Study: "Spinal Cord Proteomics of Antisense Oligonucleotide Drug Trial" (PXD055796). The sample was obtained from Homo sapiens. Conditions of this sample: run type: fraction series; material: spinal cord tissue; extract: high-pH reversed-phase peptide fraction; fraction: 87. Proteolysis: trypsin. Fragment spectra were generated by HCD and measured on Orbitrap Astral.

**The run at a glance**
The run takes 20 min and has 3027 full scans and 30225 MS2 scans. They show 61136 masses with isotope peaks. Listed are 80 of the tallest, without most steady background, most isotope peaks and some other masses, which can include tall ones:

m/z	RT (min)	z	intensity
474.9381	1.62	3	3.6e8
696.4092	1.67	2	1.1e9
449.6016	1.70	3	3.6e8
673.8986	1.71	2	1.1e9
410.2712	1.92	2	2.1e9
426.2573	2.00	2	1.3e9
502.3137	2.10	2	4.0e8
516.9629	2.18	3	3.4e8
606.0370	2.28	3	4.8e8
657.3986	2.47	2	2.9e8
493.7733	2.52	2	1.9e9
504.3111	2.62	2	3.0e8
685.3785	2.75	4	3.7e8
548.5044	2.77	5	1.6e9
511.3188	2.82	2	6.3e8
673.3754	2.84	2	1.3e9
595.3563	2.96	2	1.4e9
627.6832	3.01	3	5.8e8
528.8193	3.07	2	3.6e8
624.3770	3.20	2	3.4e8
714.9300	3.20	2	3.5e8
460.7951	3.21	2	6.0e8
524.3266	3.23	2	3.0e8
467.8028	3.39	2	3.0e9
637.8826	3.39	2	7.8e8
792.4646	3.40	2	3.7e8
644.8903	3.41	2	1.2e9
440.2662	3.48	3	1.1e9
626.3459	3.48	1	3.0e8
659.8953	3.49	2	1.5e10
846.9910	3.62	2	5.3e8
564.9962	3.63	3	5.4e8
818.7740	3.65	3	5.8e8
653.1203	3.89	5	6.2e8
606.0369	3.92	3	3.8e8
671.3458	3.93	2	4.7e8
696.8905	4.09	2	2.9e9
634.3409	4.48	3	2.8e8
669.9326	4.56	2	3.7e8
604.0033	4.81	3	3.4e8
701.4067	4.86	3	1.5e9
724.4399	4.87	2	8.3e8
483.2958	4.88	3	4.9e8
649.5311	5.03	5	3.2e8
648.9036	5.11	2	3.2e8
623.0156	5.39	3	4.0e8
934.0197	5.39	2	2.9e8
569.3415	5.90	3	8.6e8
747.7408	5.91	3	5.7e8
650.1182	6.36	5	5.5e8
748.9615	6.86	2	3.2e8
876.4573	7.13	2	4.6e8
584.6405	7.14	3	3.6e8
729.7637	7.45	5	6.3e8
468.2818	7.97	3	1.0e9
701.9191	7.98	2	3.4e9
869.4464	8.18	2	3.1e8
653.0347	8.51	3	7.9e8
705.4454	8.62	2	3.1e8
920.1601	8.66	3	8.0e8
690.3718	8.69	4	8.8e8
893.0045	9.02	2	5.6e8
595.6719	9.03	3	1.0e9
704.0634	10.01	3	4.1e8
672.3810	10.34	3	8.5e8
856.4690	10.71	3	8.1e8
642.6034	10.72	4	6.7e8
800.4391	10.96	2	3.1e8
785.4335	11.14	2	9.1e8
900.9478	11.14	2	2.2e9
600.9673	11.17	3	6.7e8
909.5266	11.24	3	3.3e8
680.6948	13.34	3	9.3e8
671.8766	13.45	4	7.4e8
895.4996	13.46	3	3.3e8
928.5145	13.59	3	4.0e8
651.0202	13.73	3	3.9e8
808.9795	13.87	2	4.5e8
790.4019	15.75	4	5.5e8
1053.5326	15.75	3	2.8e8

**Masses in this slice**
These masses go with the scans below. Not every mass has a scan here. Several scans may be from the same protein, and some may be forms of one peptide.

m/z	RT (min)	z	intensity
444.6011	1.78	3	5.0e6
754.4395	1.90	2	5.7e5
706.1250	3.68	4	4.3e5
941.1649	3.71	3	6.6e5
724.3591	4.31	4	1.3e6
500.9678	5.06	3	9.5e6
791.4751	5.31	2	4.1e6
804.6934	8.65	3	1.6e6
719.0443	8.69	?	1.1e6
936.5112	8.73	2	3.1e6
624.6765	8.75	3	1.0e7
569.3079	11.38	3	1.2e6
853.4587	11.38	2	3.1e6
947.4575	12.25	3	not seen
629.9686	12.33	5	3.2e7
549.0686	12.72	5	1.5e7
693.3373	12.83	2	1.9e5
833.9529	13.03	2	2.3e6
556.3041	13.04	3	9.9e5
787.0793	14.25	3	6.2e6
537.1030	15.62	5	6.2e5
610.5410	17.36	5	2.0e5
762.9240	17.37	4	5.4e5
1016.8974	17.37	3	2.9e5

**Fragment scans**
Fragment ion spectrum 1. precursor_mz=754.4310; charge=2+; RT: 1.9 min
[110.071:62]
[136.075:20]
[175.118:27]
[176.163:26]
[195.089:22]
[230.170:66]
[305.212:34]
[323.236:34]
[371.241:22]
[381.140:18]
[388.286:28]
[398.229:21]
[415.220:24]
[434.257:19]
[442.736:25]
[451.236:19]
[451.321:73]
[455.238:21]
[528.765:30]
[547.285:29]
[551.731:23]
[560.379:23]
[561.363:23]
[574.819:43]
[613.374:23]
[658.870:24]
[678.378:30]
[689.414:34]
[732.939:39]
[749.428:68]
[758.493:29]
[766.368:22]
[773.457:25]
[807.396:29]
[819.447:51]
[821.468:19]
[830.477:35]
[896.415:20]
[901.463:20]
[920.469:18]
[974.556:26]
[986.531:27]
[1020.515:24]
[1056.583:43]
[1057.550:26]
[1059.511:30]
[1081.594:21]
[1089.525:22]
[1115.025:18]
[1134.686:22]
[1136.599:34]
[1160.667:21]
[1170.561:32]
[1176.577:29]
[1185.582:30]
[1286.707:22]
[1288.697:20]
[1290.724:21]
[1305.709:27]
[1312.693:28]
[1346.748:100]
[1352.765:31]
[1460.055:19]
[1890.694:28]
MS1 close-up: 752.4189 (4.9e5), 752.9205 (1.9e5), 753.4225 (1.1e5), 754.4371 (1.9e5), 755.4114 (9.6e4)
What it could be: {"[TMTpro]-FPENQHK[TMTpro]": 0.25, "something unlisted": 0.75}
Identified fragments: imm H 110.07 | whole tag 305.21 | y1 451.32 | b3 678.38 | y4 830.48 | b5 920.47 | y6 1056.58 | b6 1057.55

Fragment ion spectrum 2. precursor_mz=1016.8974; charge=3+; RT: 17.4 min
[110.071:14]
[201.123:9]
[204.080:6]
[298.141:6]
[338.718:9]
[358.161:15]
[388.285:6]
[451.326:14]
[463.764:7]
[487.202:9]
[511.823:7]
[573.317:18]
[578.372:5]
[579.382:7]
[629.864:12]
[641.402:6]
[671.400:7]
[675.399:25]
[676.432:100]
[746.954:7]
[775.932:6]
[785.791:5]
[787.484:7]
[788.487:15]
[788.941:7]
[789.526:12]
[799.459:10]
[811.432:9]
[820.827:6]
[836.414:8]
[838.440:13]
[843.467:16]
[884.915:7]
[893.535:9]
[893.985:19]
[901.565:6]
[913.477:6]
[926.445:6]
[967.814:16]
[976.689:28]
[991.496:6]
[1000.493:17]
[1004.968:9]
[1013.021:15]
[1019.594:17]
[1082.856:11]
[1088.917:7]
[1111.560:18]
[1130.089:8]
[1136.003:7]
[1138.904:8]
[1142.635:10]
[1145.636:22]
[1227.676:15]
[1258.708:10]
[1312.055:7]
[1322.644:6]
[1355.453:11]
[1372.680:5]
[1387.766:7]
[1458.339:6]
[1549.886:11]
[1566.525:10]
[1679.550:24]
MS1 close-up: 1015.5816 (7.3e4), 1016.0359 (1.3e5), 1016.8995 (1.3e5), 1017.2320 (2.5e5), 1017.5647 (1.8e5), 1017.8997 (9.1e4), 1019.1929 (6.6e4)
What it could be: {"[TMTpro]-IQEIIEDLEAQVTLEC[Carbamidomethyl]AIPQK[TMTpro]": 0.99}
Identified fragments: y3++ 338.72 | IED internal 358.16 | y1 451.33 | EDLE internal 487.20 | y2 579.38 | b3 675.40 | y3 676.43 | b4 788.49 | y4 789.53 | b5 901.57 | b7 1145.64 | b8 1258.71 | b9 1387.77

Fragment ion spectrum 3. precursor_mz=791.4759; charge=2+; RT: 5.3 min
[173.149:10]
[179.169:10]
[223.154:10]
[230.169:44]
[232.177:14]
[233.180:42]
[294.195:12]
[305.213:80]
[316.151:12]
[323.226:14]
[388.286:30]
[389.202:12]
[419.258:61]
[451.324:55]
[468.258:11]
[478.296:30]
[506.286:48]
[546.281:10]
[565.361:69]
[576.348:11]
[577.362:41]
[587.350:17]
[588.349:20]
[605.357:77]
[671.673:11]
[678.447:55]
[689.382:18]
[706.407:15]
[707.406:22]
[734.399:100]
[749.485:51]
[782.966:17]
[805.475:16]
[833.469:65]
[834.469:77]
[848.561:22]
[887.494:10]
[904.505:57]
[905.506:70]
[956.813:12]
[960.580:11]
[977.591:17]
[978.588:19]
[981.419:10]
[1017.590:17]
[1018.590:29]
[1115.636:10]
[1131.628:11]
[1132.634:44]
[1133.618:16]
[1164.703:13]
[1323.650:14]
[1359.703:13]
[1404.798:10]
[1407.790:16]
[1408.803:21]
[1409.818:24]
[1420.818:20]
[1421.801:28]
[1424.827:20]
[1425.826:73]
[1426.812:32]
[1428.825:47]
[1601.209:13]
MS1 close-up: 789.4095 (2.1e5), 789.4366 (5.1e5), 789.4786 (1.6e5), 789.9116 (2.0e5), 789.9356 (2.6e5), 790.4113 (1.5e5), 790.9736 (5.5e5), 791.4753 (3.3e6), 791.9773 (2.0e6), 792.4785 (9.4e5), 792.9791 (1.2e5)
What it could be: {"[TMTpro]-NSVEVALNK[TMTpro]": 0.99}
Identified fragments: whole tag 305.21 | SVE internal 316.15 | b1 419.26 | y1 451.32 | a2 478.30 | b2 506.29 | y2 565.36 | a3 577.36 | b3-H2O 587.35 | b3 605.36 | y3 678.45 | a4 706.41 | b4 734.40 | y4 749.49 | precursor-NH3++ 782.97 | a5 805.48 | b5 833.47 | y5 848.56 | b6 904.51 | y6-NH3 960.58 | y6 977.59 | y6 isotope 978.59 | b7 1017.59 | b8 1131.63

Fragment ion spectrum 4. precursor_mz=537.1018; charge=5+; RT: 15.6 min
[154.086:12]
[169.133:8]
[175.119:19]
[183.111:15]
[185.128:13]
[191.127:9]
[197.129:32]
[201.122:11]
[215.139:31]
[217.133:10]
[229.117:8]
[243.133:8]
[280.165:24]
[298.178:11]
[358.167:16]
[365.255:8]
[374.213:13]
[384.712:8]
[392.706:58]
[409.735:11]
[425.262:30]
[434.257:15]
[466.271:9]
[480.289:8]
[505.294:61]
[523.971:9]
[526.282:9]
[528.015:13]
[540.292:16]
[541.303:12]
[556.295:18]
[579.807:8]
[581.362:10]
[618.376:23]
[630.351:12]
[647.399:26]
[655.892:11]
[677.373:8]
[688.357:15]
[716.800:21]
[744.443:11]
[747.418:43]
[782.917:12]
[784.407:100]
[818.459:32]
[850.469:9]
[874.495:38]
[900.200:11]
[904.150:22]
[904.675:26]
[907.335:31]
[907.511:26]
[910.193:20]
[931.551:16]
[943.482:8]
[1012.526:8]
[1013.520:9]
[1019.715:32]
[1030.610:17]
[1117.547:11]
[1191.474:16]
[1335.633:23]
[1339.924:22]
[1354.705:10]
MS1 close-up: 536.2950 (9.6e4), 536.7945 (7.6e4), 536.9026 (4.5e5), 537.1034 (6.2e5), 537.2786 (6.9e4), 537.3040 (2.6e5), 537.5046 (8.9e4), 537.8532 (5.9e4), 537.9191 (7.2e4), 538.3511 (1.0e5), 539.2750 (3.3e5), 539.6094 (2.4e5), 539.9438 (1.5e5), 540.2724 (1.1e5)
What it could be: {"[TMTpro]-EALEALVPVTIEVEVPFDLHR as its M+1 isotope": 0.99}
Identified fragments: y1 175.12 | PVT-H2O internal 280.17 | PVT internal 298.18 | y6++ 392.71 | y3 425.26 | b1 434.26 | b2 505.29 | y4 540.29 | y9++ 556.30 | b3 618.38 | y11++ 677.37 | b4 747.42 | y6 784.41 | b5 818.46 | b6 931.55 | y8 1012.53 | b7 1030.61

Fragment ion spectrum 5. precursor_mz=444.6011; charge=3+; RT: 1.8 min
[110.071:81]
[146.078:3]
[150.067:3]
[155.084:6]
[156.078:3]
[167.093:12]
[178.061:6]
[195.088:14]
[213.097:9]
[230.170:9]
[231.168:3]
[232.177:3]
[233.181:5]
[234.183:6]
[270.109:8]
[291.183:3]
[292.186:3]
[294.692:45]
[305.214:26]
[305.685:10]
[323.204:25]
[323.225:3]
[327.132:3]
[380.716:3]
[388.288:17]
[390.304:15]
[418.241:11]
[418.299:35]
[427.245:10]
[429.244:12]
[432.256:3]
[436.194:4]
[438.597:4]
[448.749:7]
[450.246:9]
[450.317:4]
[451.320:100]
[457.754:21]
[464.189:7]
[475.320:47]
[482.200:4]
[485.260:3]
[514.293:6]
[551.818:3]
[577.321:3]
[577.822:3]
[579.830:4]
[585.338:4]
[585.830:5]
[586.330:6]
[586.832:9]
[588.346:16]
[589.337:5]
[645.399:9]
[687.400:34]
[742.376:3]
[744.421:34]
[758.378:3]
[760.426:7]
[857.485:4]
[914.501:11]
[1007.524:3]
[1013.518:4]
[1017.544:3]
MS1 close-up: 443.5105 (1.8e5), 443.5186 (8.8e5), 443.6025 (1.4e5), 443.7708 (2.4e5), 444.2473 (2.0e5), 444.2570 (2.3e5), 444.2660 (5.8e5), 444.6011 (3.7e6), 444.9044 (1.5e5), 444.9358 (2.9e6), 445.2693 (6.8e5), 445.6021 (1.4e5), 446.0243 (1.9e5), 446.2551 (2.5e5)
What it could be: {"[TMTpro]-IGPDGHK[TMTpro]": 0.99}
Identified fragments: imm H 110.07 | GH-CO internal 167.09 | GH internal 195.09 | GPD internal 270.11 | y2++ 294.69 | whole tag 305.21 | y3++ 323.20 | GPDG internal 327.13 | y4++ 380.72 | a1 390.30 | b1 418.30 | y5++ 429.24 | precursor-H2O+++ 438.60 | y6-H2O++ 448.75 | y1 451.32 | y6++ 457.75 | b2 475.32 | y3 645.40 | b4 687.40 | b5 744.42 | y4 760.43 | y5 857.49 | y6 914.50

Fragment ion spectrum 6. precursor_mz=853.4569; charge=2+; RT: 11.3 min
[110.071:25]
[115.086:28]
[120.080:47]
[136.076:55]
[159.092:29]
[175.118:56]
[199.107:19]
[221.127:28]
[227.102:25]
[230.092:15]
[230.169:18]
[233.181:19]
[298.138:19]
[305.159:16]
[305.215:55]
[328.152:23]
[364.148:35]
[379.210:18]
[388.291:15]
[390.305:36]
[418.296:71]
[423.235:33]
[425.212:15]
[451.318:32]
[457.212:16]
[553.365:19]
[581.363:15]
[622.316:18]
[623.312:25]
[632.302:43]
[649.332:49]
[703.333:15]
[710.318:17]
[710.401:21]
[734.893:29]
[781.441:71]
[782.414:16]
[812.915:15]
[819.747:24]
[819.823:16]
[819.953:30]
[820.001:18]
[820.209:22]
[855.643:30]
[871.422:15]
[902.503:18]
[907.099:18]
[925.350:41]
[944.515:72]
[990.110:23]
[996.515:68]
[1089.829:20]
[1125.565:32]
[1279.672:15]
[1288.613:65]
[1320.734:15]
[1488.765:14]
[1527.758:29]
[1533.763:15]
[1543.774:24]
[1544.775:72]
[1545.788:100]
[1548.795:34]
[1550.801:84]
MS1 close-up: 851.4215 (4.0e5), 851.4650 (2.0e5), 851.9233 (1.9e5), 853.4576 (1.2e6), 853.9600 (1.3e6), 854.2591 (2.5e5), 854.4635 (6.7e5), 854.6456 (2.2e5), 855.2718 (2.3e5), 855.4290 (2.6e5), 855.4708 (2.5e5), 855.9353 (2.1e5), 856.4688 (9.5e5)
What it could be: {"[TMTpro]-LYEAYLPETFR": 0.99}
Identified fragments: imm F 120.08 | imm Y 136.08 | y1 175.12 | y2-NH3 305.16 | whole tag 305.22 | PET internal 328.15 | YEA internal 364.15 | a1 390.31 | b1 418.30 | y3 423.24 | a2 553.37 | b2 581.36 | y5-NH3 632.30 | y5 649.33 | b3 710.40 | b4 781.44 | b5 944.52 | y8 996.52 | y9 1125.57 | y10 1288.61

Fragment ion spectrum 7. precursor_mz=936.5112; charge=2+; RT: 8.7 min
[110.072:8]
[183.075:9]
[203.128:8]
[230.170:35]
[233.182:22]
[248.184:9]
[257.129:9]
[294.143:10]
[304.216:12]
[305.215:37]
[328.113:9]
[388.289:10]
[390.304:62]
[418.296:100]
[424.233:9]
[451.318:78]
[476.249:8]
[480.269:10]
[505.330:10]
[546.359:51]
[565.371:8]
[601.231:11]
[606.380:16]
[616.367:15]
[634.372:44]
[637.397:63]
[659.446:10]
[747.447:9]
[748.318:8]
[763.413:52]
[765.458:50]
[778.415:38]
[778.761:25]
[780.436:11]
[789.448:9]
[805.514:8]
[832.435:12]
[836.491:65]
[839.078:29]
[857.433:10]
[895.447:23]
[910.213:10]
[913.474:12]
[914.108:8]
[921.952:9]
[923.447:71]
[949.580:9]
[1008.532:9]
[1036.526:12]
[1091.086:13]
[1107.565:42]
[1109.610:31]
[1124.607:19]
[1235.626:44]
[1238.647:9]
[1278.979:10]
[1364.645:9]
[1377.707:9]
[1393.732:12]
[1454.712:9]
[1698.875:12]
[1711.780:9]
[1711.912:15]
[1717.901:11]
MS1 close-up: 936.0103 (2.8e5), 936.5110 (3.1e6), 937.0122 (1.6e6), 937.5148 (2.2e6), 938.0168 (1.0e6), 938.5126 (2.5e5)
What it could be: {"[TMTpro]-ISEEC[Carbamidomethyl]IAQWK[TMTpro]": 0.99}
Identified fragments: whole tag 305.22 | a1 390.30 | b1 418.30 | y1 451.32 | b2 505.33 | a3 606.38 | b3-H2O 616.37 | b3 634.37 | y2 637.40 | y3-H2O 747.45 | b4 763.41 | y3 765.46 | y4 836.49 | a5 895.45 | b5 923.45 | y5 949.58 | a6 1008.53 | b6 1036.53 | b7 1107.57 | y6 1109.61 | b8 1235.63 | y7 1238.65 | y9 1454.71

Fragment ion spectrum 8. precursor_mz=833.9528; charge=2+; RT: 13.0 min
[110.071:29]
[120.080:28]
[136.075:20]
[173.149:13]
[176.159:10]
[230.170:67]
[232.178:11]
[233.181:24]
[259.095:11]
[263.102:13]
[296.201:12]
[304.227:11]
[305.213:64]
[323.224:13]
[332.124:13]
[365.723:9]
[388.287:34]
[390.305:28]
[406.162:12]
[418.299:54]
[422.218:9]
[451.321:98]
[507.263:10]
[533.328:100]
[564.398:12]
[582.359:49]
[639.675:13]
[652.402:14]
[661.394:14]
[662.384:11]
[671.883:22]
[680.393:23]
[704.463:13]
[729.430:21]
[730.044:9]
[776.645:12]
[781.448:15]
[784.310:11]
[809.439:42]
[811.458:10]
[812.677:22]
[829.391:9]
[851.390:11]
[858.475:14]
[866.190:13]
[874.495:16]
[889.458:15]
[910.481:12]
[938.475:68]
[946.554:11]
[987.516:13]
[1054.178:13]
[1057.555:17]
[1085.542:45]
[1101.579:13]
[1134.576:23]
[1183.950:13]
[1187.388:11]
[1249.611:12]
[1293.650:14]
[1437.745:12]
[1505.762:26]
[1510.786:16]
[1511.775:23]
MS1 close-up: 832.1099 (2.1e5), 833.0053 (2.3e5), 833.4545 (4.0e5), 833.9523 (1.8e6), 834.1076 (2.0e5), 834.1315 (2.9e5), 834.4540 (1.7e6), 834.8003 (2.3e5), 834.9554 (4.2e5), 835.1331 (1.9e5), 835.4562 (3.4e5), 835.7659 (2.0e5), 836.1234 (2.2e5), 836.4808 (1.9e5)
What it could be: {"[TMTpro]-LDFEEFMK[TMTpro]": 0.99}
Identified fragments: imm F 120.08 | EE internal 259.10 | DF internal 263.10 | whole tag 305.21 | a1 390.31 | FEE internal 406.16 | b1 418.30 | y1 451.32 | b2 533.33 | y2 582.36 | a3 652.40 | b3-H2O 662.38 | b3 680.39 | y3 729.43 | a4 781.45 | b4 809.44 | y4 858.48 | a5 910.48 | b5 938.48 | y5 987.52 | a6 1057.56 | b6 1085.54 | y6 1134.58 | y7 1249.61

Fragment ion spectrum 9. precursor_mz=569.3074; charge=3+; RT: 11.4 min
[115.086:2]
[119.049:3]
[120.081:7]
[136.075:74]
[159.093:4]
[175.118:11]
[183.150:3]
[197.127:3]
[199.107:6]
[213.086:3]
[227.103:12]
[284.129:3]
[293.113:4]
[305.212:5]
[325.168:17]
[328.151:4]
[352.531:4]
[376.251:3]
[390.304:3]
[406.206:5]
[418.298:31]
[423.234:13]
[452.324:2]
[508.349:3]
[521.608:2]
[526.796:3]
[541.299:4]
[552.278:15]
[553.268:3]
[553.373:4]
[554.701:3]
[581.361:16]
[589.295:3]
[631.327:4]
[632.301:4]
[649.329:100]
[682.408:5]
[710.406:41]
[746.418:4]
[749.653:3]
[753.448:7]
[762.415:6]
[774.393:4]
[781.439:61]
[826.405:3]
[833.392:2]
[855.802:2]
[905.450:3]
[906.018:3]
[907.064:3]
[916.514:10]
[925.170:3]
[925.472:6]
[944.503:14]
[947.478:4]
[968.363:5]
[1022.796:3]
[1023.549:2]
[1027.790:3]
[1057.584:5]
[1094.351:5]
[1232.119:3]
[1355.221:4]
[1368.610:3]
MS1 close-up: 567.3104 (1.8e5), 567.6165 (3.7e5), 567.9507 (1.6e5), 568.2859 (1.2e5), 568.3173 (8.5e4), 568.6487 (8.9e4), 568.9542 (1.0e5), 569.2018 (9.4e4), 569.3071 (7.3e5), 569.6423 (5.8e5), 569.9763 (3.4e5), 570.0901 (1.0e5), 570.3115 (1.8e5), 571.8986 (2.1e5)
Same neutral mass as scan 6, in a different charge state and at about the same time. The peaks in common include that scan's b1, b2, b3, b4, b5, y1, y3 and y5.
What it could be: {"[TMTpro]-LYEAYLPETFR": 0.99}
Identified fragments: imm F 120.08 | imm Y 136.08 | y1 175.12 | PE-CO internal 199.11 | PE internal 227.10 | YE internal 293.11 | whole tag 305.21 | y5++ 325.17 | PET internal 328.15 | a1 390.30 | y3-NH3 406.21 | b1 418.30 | y3 423.23 | y4 552.28 | a2 553.37 | b2 581.36 | y5-H2O 631.33 | y5-NH3 632.30 | y5 649.33 | a3 682.41 | b3 710.41 | a4 753.45 | y6 762.42 | b4 781.44 | a5 916.51 | y7 925.47 | b5 944.50 | b6 1057.58

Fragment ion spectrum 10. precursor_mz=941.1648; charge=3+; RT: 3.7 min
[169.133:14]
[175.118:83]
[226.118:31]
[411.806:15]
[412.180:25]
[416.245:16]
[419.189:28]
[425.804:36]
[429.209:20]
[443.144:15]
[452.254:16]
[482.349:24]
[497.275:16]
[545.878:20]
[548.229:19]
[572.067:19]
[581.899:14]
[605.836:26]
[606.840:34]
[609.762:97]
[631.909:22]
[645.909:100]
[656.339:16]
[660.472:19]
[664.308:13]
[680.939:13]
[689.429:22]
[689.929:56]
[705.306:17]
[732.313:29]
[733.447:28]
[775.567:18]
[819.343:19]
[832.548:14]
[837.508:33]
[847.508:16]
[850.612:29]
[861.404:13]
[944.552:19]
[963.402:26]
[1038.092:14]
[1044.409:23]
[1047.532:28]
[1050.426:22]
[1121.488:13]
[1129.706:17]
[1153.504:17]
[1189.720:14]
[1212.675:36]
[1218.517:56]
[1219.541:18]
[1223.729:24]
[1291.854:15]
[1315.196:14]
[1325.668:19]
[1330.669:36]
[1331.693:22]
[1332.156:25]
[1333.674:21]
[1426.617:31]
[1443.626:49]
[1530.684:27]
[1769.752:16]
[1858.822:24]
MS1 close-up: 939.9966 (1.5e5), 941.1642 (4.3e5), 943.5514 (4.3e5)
What it could be: {"[TMTpro]-K[TMTpro]LIAGAESPQPASGSSPSEEDR": 0.99}
Identified fragments: y1 175.12 | PQ internal 226.12 | y3 419.19 | b2++ 425.80 | b3++ 482.35 | y4 548.23 | b6++ 581.90 | y12++ 609.76 | b8-H2O++ 680.94 | b8++ 689.93 | y6 732.31 | y7 819.34 | b2 850.61 | y9 963.40 | y10 1050.43 | y11 1121.49 | y12 1218.52 | b21-H2O++ 1315.20 | y14-NH3 1426.62 | y14 1443.63 | y15 1530.68 | y18-H2O 1769.75 | y19 1858.82

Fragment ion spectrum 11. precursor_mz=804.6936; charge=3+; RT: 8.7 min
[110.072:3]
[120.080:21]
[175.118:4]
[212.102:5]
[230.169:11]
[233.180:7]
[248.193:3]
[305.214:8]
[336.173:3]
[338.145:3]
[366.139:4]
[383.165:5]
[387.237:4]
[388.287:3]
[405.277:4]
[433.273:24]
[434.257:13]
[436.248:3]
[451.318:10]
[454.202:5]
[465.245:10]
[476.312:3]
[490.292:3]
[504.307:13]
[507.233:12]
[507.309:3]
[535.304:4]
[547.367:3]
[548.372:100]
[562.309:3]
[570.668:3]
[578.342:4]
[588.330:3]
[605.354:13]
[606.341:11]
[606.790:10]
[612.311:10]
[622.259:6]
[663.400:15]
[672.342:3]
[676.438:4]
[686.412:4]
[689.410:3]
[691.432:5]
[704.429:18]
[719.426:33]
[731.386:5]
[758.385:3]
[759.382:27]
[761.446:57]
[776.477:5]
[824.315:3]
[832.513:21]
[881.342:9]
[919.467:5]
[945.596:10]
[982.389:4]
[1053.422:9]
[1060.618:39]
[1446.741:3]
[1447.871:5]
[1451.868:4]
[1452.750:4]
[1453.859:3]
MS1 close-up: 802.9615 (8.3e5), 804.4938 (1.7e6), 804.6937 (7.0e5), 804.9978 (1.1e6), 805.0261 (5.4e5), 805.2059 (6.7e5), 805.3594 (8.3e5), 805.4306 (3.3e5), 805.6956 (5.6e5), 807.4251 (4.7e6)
What it could be: {"[TMTpro]-C[Carbamidomethyl]FFPNGNAFATGSDDATC[Carbamidomethyl]R": 0.99}
Identified fragments: imm F 120.08 | y1 175.12 | whole tag 305.21 | b1 465.25 | y4 507.23 | b2 612.31 | y5 622.26 | a3 731.39 | b3 759.38 | y7 824.32 | y8 881.34 | y9 982.39 | y10 1053.42

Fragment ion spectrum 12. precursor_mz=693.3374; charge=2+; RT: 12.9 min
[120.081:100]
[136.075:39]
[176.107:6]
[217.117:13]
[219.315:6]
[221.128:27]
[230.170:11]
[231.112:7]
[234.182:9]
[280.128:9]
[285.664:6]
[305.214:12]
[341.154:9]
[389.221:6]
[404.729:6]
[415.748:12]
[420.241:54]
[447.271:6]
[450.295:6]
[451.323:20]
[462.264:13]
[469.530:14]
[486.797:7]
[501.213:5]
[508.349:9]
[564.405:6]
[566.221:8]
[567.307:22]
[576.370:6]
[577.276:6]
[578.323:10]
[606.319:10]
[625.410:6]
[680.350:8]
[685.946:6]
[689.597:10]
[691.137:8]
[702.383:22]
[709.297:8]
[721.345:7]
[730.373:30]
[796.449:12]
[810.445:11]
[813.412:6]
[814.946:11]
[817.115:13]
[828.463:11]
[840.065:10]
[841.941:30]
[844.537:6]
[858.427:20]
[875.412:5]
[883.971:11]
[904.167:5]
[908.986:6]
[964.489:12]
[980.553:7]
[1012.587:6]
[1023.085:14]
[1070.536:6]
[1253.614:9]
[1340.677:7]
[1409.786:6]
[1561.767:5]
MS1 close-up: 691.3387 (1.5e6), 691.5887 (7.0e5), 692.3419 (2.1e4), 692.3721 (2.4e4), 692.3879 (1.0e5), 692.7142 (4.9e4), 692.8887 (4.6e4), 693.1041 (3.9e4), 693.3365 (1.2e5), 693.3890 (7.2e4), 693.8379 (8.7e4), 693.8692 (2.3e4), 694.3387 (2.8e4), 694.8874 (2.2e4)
What it could be: {"[TMTpro]-DFYQFTFN": 0.98}
Identified fragments: imm F 120.08 | imm Y 136.08 | y2 280.13 | whole tag 305.21 | b1 420.24 | b2 567.31 | a3 702.38 | b3 730.37 | b4 858.43 | b7 1253.61

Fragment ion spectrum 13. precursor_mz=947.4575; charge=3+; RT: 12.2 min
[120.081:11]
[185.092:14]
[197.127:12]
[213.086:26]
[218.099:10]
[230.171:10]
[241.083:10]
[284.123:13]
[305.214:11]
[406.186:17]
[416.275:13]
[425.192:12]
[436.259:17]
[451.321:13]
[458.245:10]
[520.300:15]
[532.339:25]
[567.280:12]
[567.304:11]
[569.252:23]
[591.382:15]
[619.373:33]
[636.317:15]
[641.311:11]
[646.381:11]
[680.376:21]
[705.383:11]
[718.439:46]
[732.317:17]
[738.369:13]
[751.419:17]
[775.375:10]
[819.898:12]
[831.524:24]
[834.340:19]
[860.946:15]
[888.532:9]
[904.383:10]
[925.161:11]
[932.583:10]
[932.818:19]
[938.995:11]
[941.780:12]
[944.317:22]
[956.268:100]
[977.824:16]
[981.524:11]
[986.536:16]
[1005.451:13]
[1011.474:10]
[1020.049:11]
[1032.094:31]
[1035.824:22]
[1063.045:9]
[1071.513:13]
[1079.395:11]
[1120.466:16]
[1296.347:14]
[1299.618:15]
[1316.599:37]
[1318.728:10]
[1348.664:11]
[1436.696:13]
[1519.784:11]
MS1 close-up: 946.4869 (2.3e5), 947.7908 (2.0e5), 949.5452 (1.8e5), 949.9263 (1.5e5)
What it could be: {"[TMTpro]-SQVVLTMTNMDPVDTATYYC[Carbamidomethyl]AR": 0.99}
Identified fragments: whole tag 305.21 | y3 406.19 | b2 520.30 | y4 569.25 | a3 591.38 | b3 619.37 | b4 718.44 | y5 732.32 | b5 831.52 | y7 904.38 | b6 932.58 | precursor-NH3+++ 941.78 | y8 1005.45 | y9 1120.47 | y11 1316.60

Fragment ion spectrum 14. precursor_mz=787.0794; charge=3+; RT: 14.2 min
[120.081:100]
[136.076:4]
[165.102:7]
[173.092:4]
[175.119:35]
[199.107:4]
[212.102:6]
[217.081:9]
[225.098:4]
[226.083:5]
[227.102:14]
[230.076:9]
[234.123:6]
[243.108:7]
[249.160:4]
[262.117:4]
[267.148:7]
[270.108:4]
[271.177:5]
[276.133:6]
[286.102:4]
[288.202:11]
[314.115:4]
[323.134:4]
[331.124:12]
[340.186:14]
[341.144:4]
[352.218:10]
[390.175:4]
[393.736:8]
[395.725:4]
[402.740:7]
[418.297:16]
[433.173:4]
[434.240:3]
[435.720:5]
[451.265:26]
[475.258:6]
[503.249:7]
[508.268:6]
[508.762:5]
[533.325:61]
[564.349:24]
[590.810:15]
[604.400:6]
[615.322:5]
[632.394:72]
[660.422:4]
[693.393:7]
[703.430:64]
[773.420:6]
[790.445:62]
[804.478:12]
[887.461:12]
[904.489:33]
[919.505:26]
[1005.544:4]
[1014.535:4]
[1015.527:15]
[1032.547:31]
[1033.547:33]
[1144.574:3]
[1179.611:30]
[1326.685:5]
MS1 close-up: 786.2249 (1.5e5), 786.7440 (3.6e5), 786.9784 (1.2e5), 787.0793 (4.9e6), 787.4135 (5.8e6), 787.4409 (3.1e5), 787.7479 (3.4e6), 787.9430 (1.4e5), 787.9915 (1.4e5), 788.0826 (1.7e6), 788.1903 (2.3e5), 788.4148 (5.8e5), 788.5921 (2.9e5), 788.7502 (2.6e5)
What it could be: {"[TMTpro]-LDVATDNFFQNPELYIR": 0.99}
Identified fragments: imm F 120.08 | imm Y 136.08 | AT internal 173.09 | y1 175.12 | PE-CO internal 199.11 | NP internal 212.10 | TD internal 217.08 | PE internal 227.10 | DN internal 230.08 | NF-CO internal 234.12 | QN internal 243.11 | NF internal 262.12 | y2-NH3 271.18 | FQ internal 276.13 | y2 288.20 | NPE-H2O internal 323.13 | TDN internal 331.12 | PEL internal 340.19 | NPE internal 341.14 | FQN internal 390.18 | y6++ 395.73 | b1 418.30 | y3-NH3 434.24 | y3 451.27 | PELY internal 503.25 | y8-NH3++ 508.27 | b2 533.33 | y4 564.35 | a3 604.40 | b3 632.39 | y5 693.39 | b4 703.43 | y6-NH3 773.42 | y6 790.45 | b5 804.48 | y7-NH3 887.46 | y7 904.49 | b6 919.51 | y8-H2O 1014.54 | y8 1032.55 | b7 1033.55 | y9 1179.61 | y10 1326.69

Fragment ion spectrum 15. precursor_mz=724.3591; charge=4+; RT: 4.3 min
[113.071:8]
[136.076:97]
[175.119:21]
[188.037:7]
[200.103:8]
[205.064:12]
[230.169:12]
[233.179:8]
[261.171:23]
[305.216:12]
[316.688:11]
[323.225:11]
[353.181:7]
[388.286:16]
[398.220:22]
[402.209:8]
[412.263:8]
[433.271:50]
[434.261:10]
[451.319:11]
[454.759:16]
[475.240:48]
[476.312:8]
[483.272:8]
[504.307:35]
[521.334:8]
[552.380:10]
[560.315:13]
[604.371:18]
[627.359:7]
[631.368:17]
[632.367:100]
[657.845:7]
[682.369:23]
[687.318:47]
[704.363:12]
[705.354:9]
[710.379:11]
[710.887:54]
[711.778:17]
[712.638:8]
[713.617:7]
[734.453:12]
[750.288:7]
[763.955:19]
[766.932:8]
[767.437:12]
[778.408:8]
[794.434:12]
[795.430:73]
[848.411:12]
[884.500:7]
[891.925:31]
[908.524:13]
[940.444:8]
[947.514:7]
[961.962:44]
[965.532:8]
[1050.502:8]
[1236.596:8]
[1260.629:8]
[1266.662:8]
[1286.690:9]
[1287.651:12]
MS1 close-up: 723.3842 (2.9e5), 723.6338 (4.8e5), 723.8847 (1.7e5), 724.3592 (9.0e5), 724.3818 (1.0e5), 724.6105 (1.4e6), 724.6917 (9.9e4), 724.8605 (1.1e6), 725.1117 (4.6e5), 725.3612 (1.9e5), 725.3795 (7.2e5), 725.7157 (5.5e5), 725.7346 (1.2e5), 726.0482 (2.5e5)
What it could be: {"[TMTpro]-QAQYLGM[Oxidation]SC[Carbamidomethyl]DGPFK[TMTpro]PDHYR": 0.99}
Identified fragments: imm Y 136.08 | y1 175.12 | AQ internal 200.10 | GM[Oxidation] internal 205.06 | whole tag 305.22 | b1 433.27 | y3 475.24 | a2 476.31 | b2 504.31 | y6++ 560.32 | a3 604.37 | b3 632.37 | y8++ 682.37 | y5 687.32 | y9++ 710.89 | GPFK[TMTpro] internal 734.45 | a4 767.44 | b4-NH3 778.41 | b4 795.43 | y11++ 848.41 | y12++ 891.93 | b5 908.52 | b6-H2O 947.51 | b6 965.53 | y15++ 1050.50

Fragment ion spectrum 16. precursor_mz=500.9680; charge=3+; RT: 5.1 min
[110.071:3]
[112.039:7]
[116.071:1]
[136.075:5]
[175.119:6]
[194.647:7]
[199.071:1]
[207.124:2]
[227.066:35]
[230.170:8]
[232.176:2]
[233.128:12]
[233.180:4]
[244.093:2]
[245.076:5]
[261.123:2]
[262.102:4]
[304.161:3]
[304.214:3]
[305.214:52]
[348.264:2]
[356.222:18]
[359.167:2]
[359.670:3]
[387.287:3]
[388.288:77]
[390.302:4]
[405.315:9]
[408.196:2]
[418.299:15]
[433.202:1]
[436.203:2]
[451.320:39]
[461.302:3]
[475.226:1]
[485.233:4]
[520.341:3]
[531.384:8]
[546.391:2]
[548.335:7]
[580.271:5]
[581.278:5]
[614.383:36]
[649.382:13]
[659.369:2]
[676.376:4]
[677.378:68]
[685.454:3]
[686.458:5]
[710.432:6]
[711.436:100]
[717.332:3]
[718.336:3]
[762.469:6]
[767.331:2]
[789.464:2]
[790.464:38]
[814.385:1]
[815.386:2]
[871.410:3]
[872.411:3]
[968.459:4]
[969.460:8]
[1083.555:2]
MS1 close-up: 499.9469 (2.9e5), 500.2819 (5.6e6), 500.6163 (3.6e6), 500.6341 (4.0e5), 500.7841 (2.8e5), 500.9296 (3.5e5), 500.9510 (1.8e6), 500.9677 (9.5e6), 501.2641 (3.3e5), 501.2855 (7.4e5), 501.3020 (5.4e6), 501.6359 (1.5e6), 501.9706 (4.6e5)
What it could be: {"[Acetyl]-SDK[TMTpro]LPYK[TMTpro]": 0.95}
Identified fragments: imm Y 136.08 | b2-H2O 227.07 | PY-CO internal 233.13 | b2 245.08 | PY internal 261.12 | whole tag 305.21 | y3++ 356.22 | y1 451.32 | DK[TMTpro]-CO internal 520.34 | K[TMTpro]L internal 546.39 | DK[TMTpro] internal 548.34 | y2 614.38 | a3 649.38 | b3-H2O 659.37 | b3 677.38 | y3 711.44 | a4 762.47 | b4 790.46
Another precursor seems to contribute: [TMTpro]-ILPGPHFEER, charge 3, m/z 500.28; its peaks: y1 175.12 | y2 304.16 | y3 433.20 | b2 531.38 | y4 580.27 | b4 685.45 | y5 717.33 | y6 814.39 | y7 871.41 | y8 968.46

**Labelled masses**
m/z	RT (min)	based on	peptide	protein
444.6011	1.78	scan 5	[TMTpro]-IGPDGHK[TMTpro]	FGA
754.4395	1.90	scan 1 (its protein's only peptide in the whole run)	[TMTpro]-FPENQHK[TMTpro] (only a guess)	ARHGEF6, if the peptide is right (rests on one peptide)
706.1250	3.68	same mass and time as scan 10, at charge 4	[TMTpro]-K[TMTpro]LIAGAESPQPASGSSPSEEDR	PRKCE
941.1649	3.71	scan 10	[TMTpro]-K[TMTpro]LIAGAESPQPASGSSPSEEDR	PRKCE
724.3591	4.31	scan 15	[TMTpro]-QAQYLGM[Oxidation]SC[Carbamidomethyl]DGPFK[TMTpro]PDHYR	AHCY
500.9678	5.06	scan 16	[Acetyl]-SDK[TMTpro]LPYK[TMTpro]	AHCY
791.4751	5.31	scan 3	[TMTpro]-NSVEVALNK[TMTpro]	YARS1
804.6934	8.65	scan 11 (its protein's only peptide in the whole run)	[TMTpro]-C[Carbamidomethyl]FFPNGNAFATGSDDATC[Carbamidomethyl]R	GNB1 (rests on one peptide)
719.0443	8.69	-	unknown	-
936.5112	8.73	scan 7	[TMTpro]-ISEEC[Carbamidomethyl]IAQWK[TMTpro]	YARS1
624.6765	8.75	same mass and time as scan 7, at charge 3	[TMTpro]-ISEEC[Carbamidomethyl]IAQWK[TMTpro]	YARS1
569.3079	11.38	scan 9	[TMTpro]-LYEAYLPETFR	SMAP2
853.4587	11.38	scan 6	[TMTpro]-LYEAYLPETFR	SMAP2
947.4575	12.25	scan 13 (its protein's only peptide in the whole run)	[TMTpro]-SQVVLTMTNMDPVDTATYYC[Carbamidomethyl]AR	IGHV2-26 (rests on one peptide)
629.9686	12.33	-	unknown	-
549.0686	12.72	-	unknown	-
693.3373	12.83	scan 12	[TMTpro]-DFYQFTFN	DCUN1D1
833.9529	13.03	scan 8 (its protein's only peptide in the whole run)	[TMTpro]-LDFEEFMK[TMTpro]	SLC25A24 (rests on one peptide)
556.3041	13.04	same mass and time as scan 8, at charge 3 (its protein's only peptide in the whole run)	[TMTpro]-LDFEEFMK[TMTpro]	SLC25A24 (rests on one peptide)
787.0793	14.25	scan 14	[TMTpro]-LDVATDNFFQNPELYIR	DCUN1D1
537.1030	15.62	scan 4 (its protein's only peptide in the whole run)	[TMTpro]-EALEALVPVTIEVEVPFDLHR as its M+1 isotope	HDLBP (rests on one peptide)
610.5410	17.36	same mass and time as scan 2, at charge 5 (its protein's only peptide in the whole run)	[TMTpro]-IQEIIEDLEAQVTLEC[Carbamidomethyl]AIPQK[TMTpro]	HDLBP (rests on one peptide)
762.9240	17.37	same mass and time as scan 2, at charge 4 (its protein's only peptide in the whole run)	[TMTpro]-IQEIIEDLEAQVTLEC[Carbamidomethyl]AIPQK[TMTpro]	HDLBP (rests on one peptide)
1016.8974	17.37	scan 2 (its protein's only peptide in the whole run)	[TMTpro]-IQEIIEDLEAQVTLEC[Carbamidomethyl]AIPQK[TMTpro]	HDLBP (rests on one peptide)

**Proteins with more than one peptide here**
- Scans 2 and 4: 2 peptides of Vigilin (HDLBP, Q00341). These scans cover residues 863-883 and 965-985 of its 1268 residues.
- Scans 3 and 7: 2 peptides of Tyrosine--tRNA ligase, cytoplasmic (YARS1, P54577). These scans cover residues 311-319 and 497-506 of its 528 residues.
- Scans 12 and 14: 2 peptides of DCN1-like protein 1 (DCUN1D1, Q96GG9). These scans cover residues 37-53 and 156-163 of its 259 residues.
- Scans 15 and 16: 2 peptides of Adenosylhomocysteinase (AHCY, P23526). These scans cover residues 2-8 and 413-431 of its 432 residues.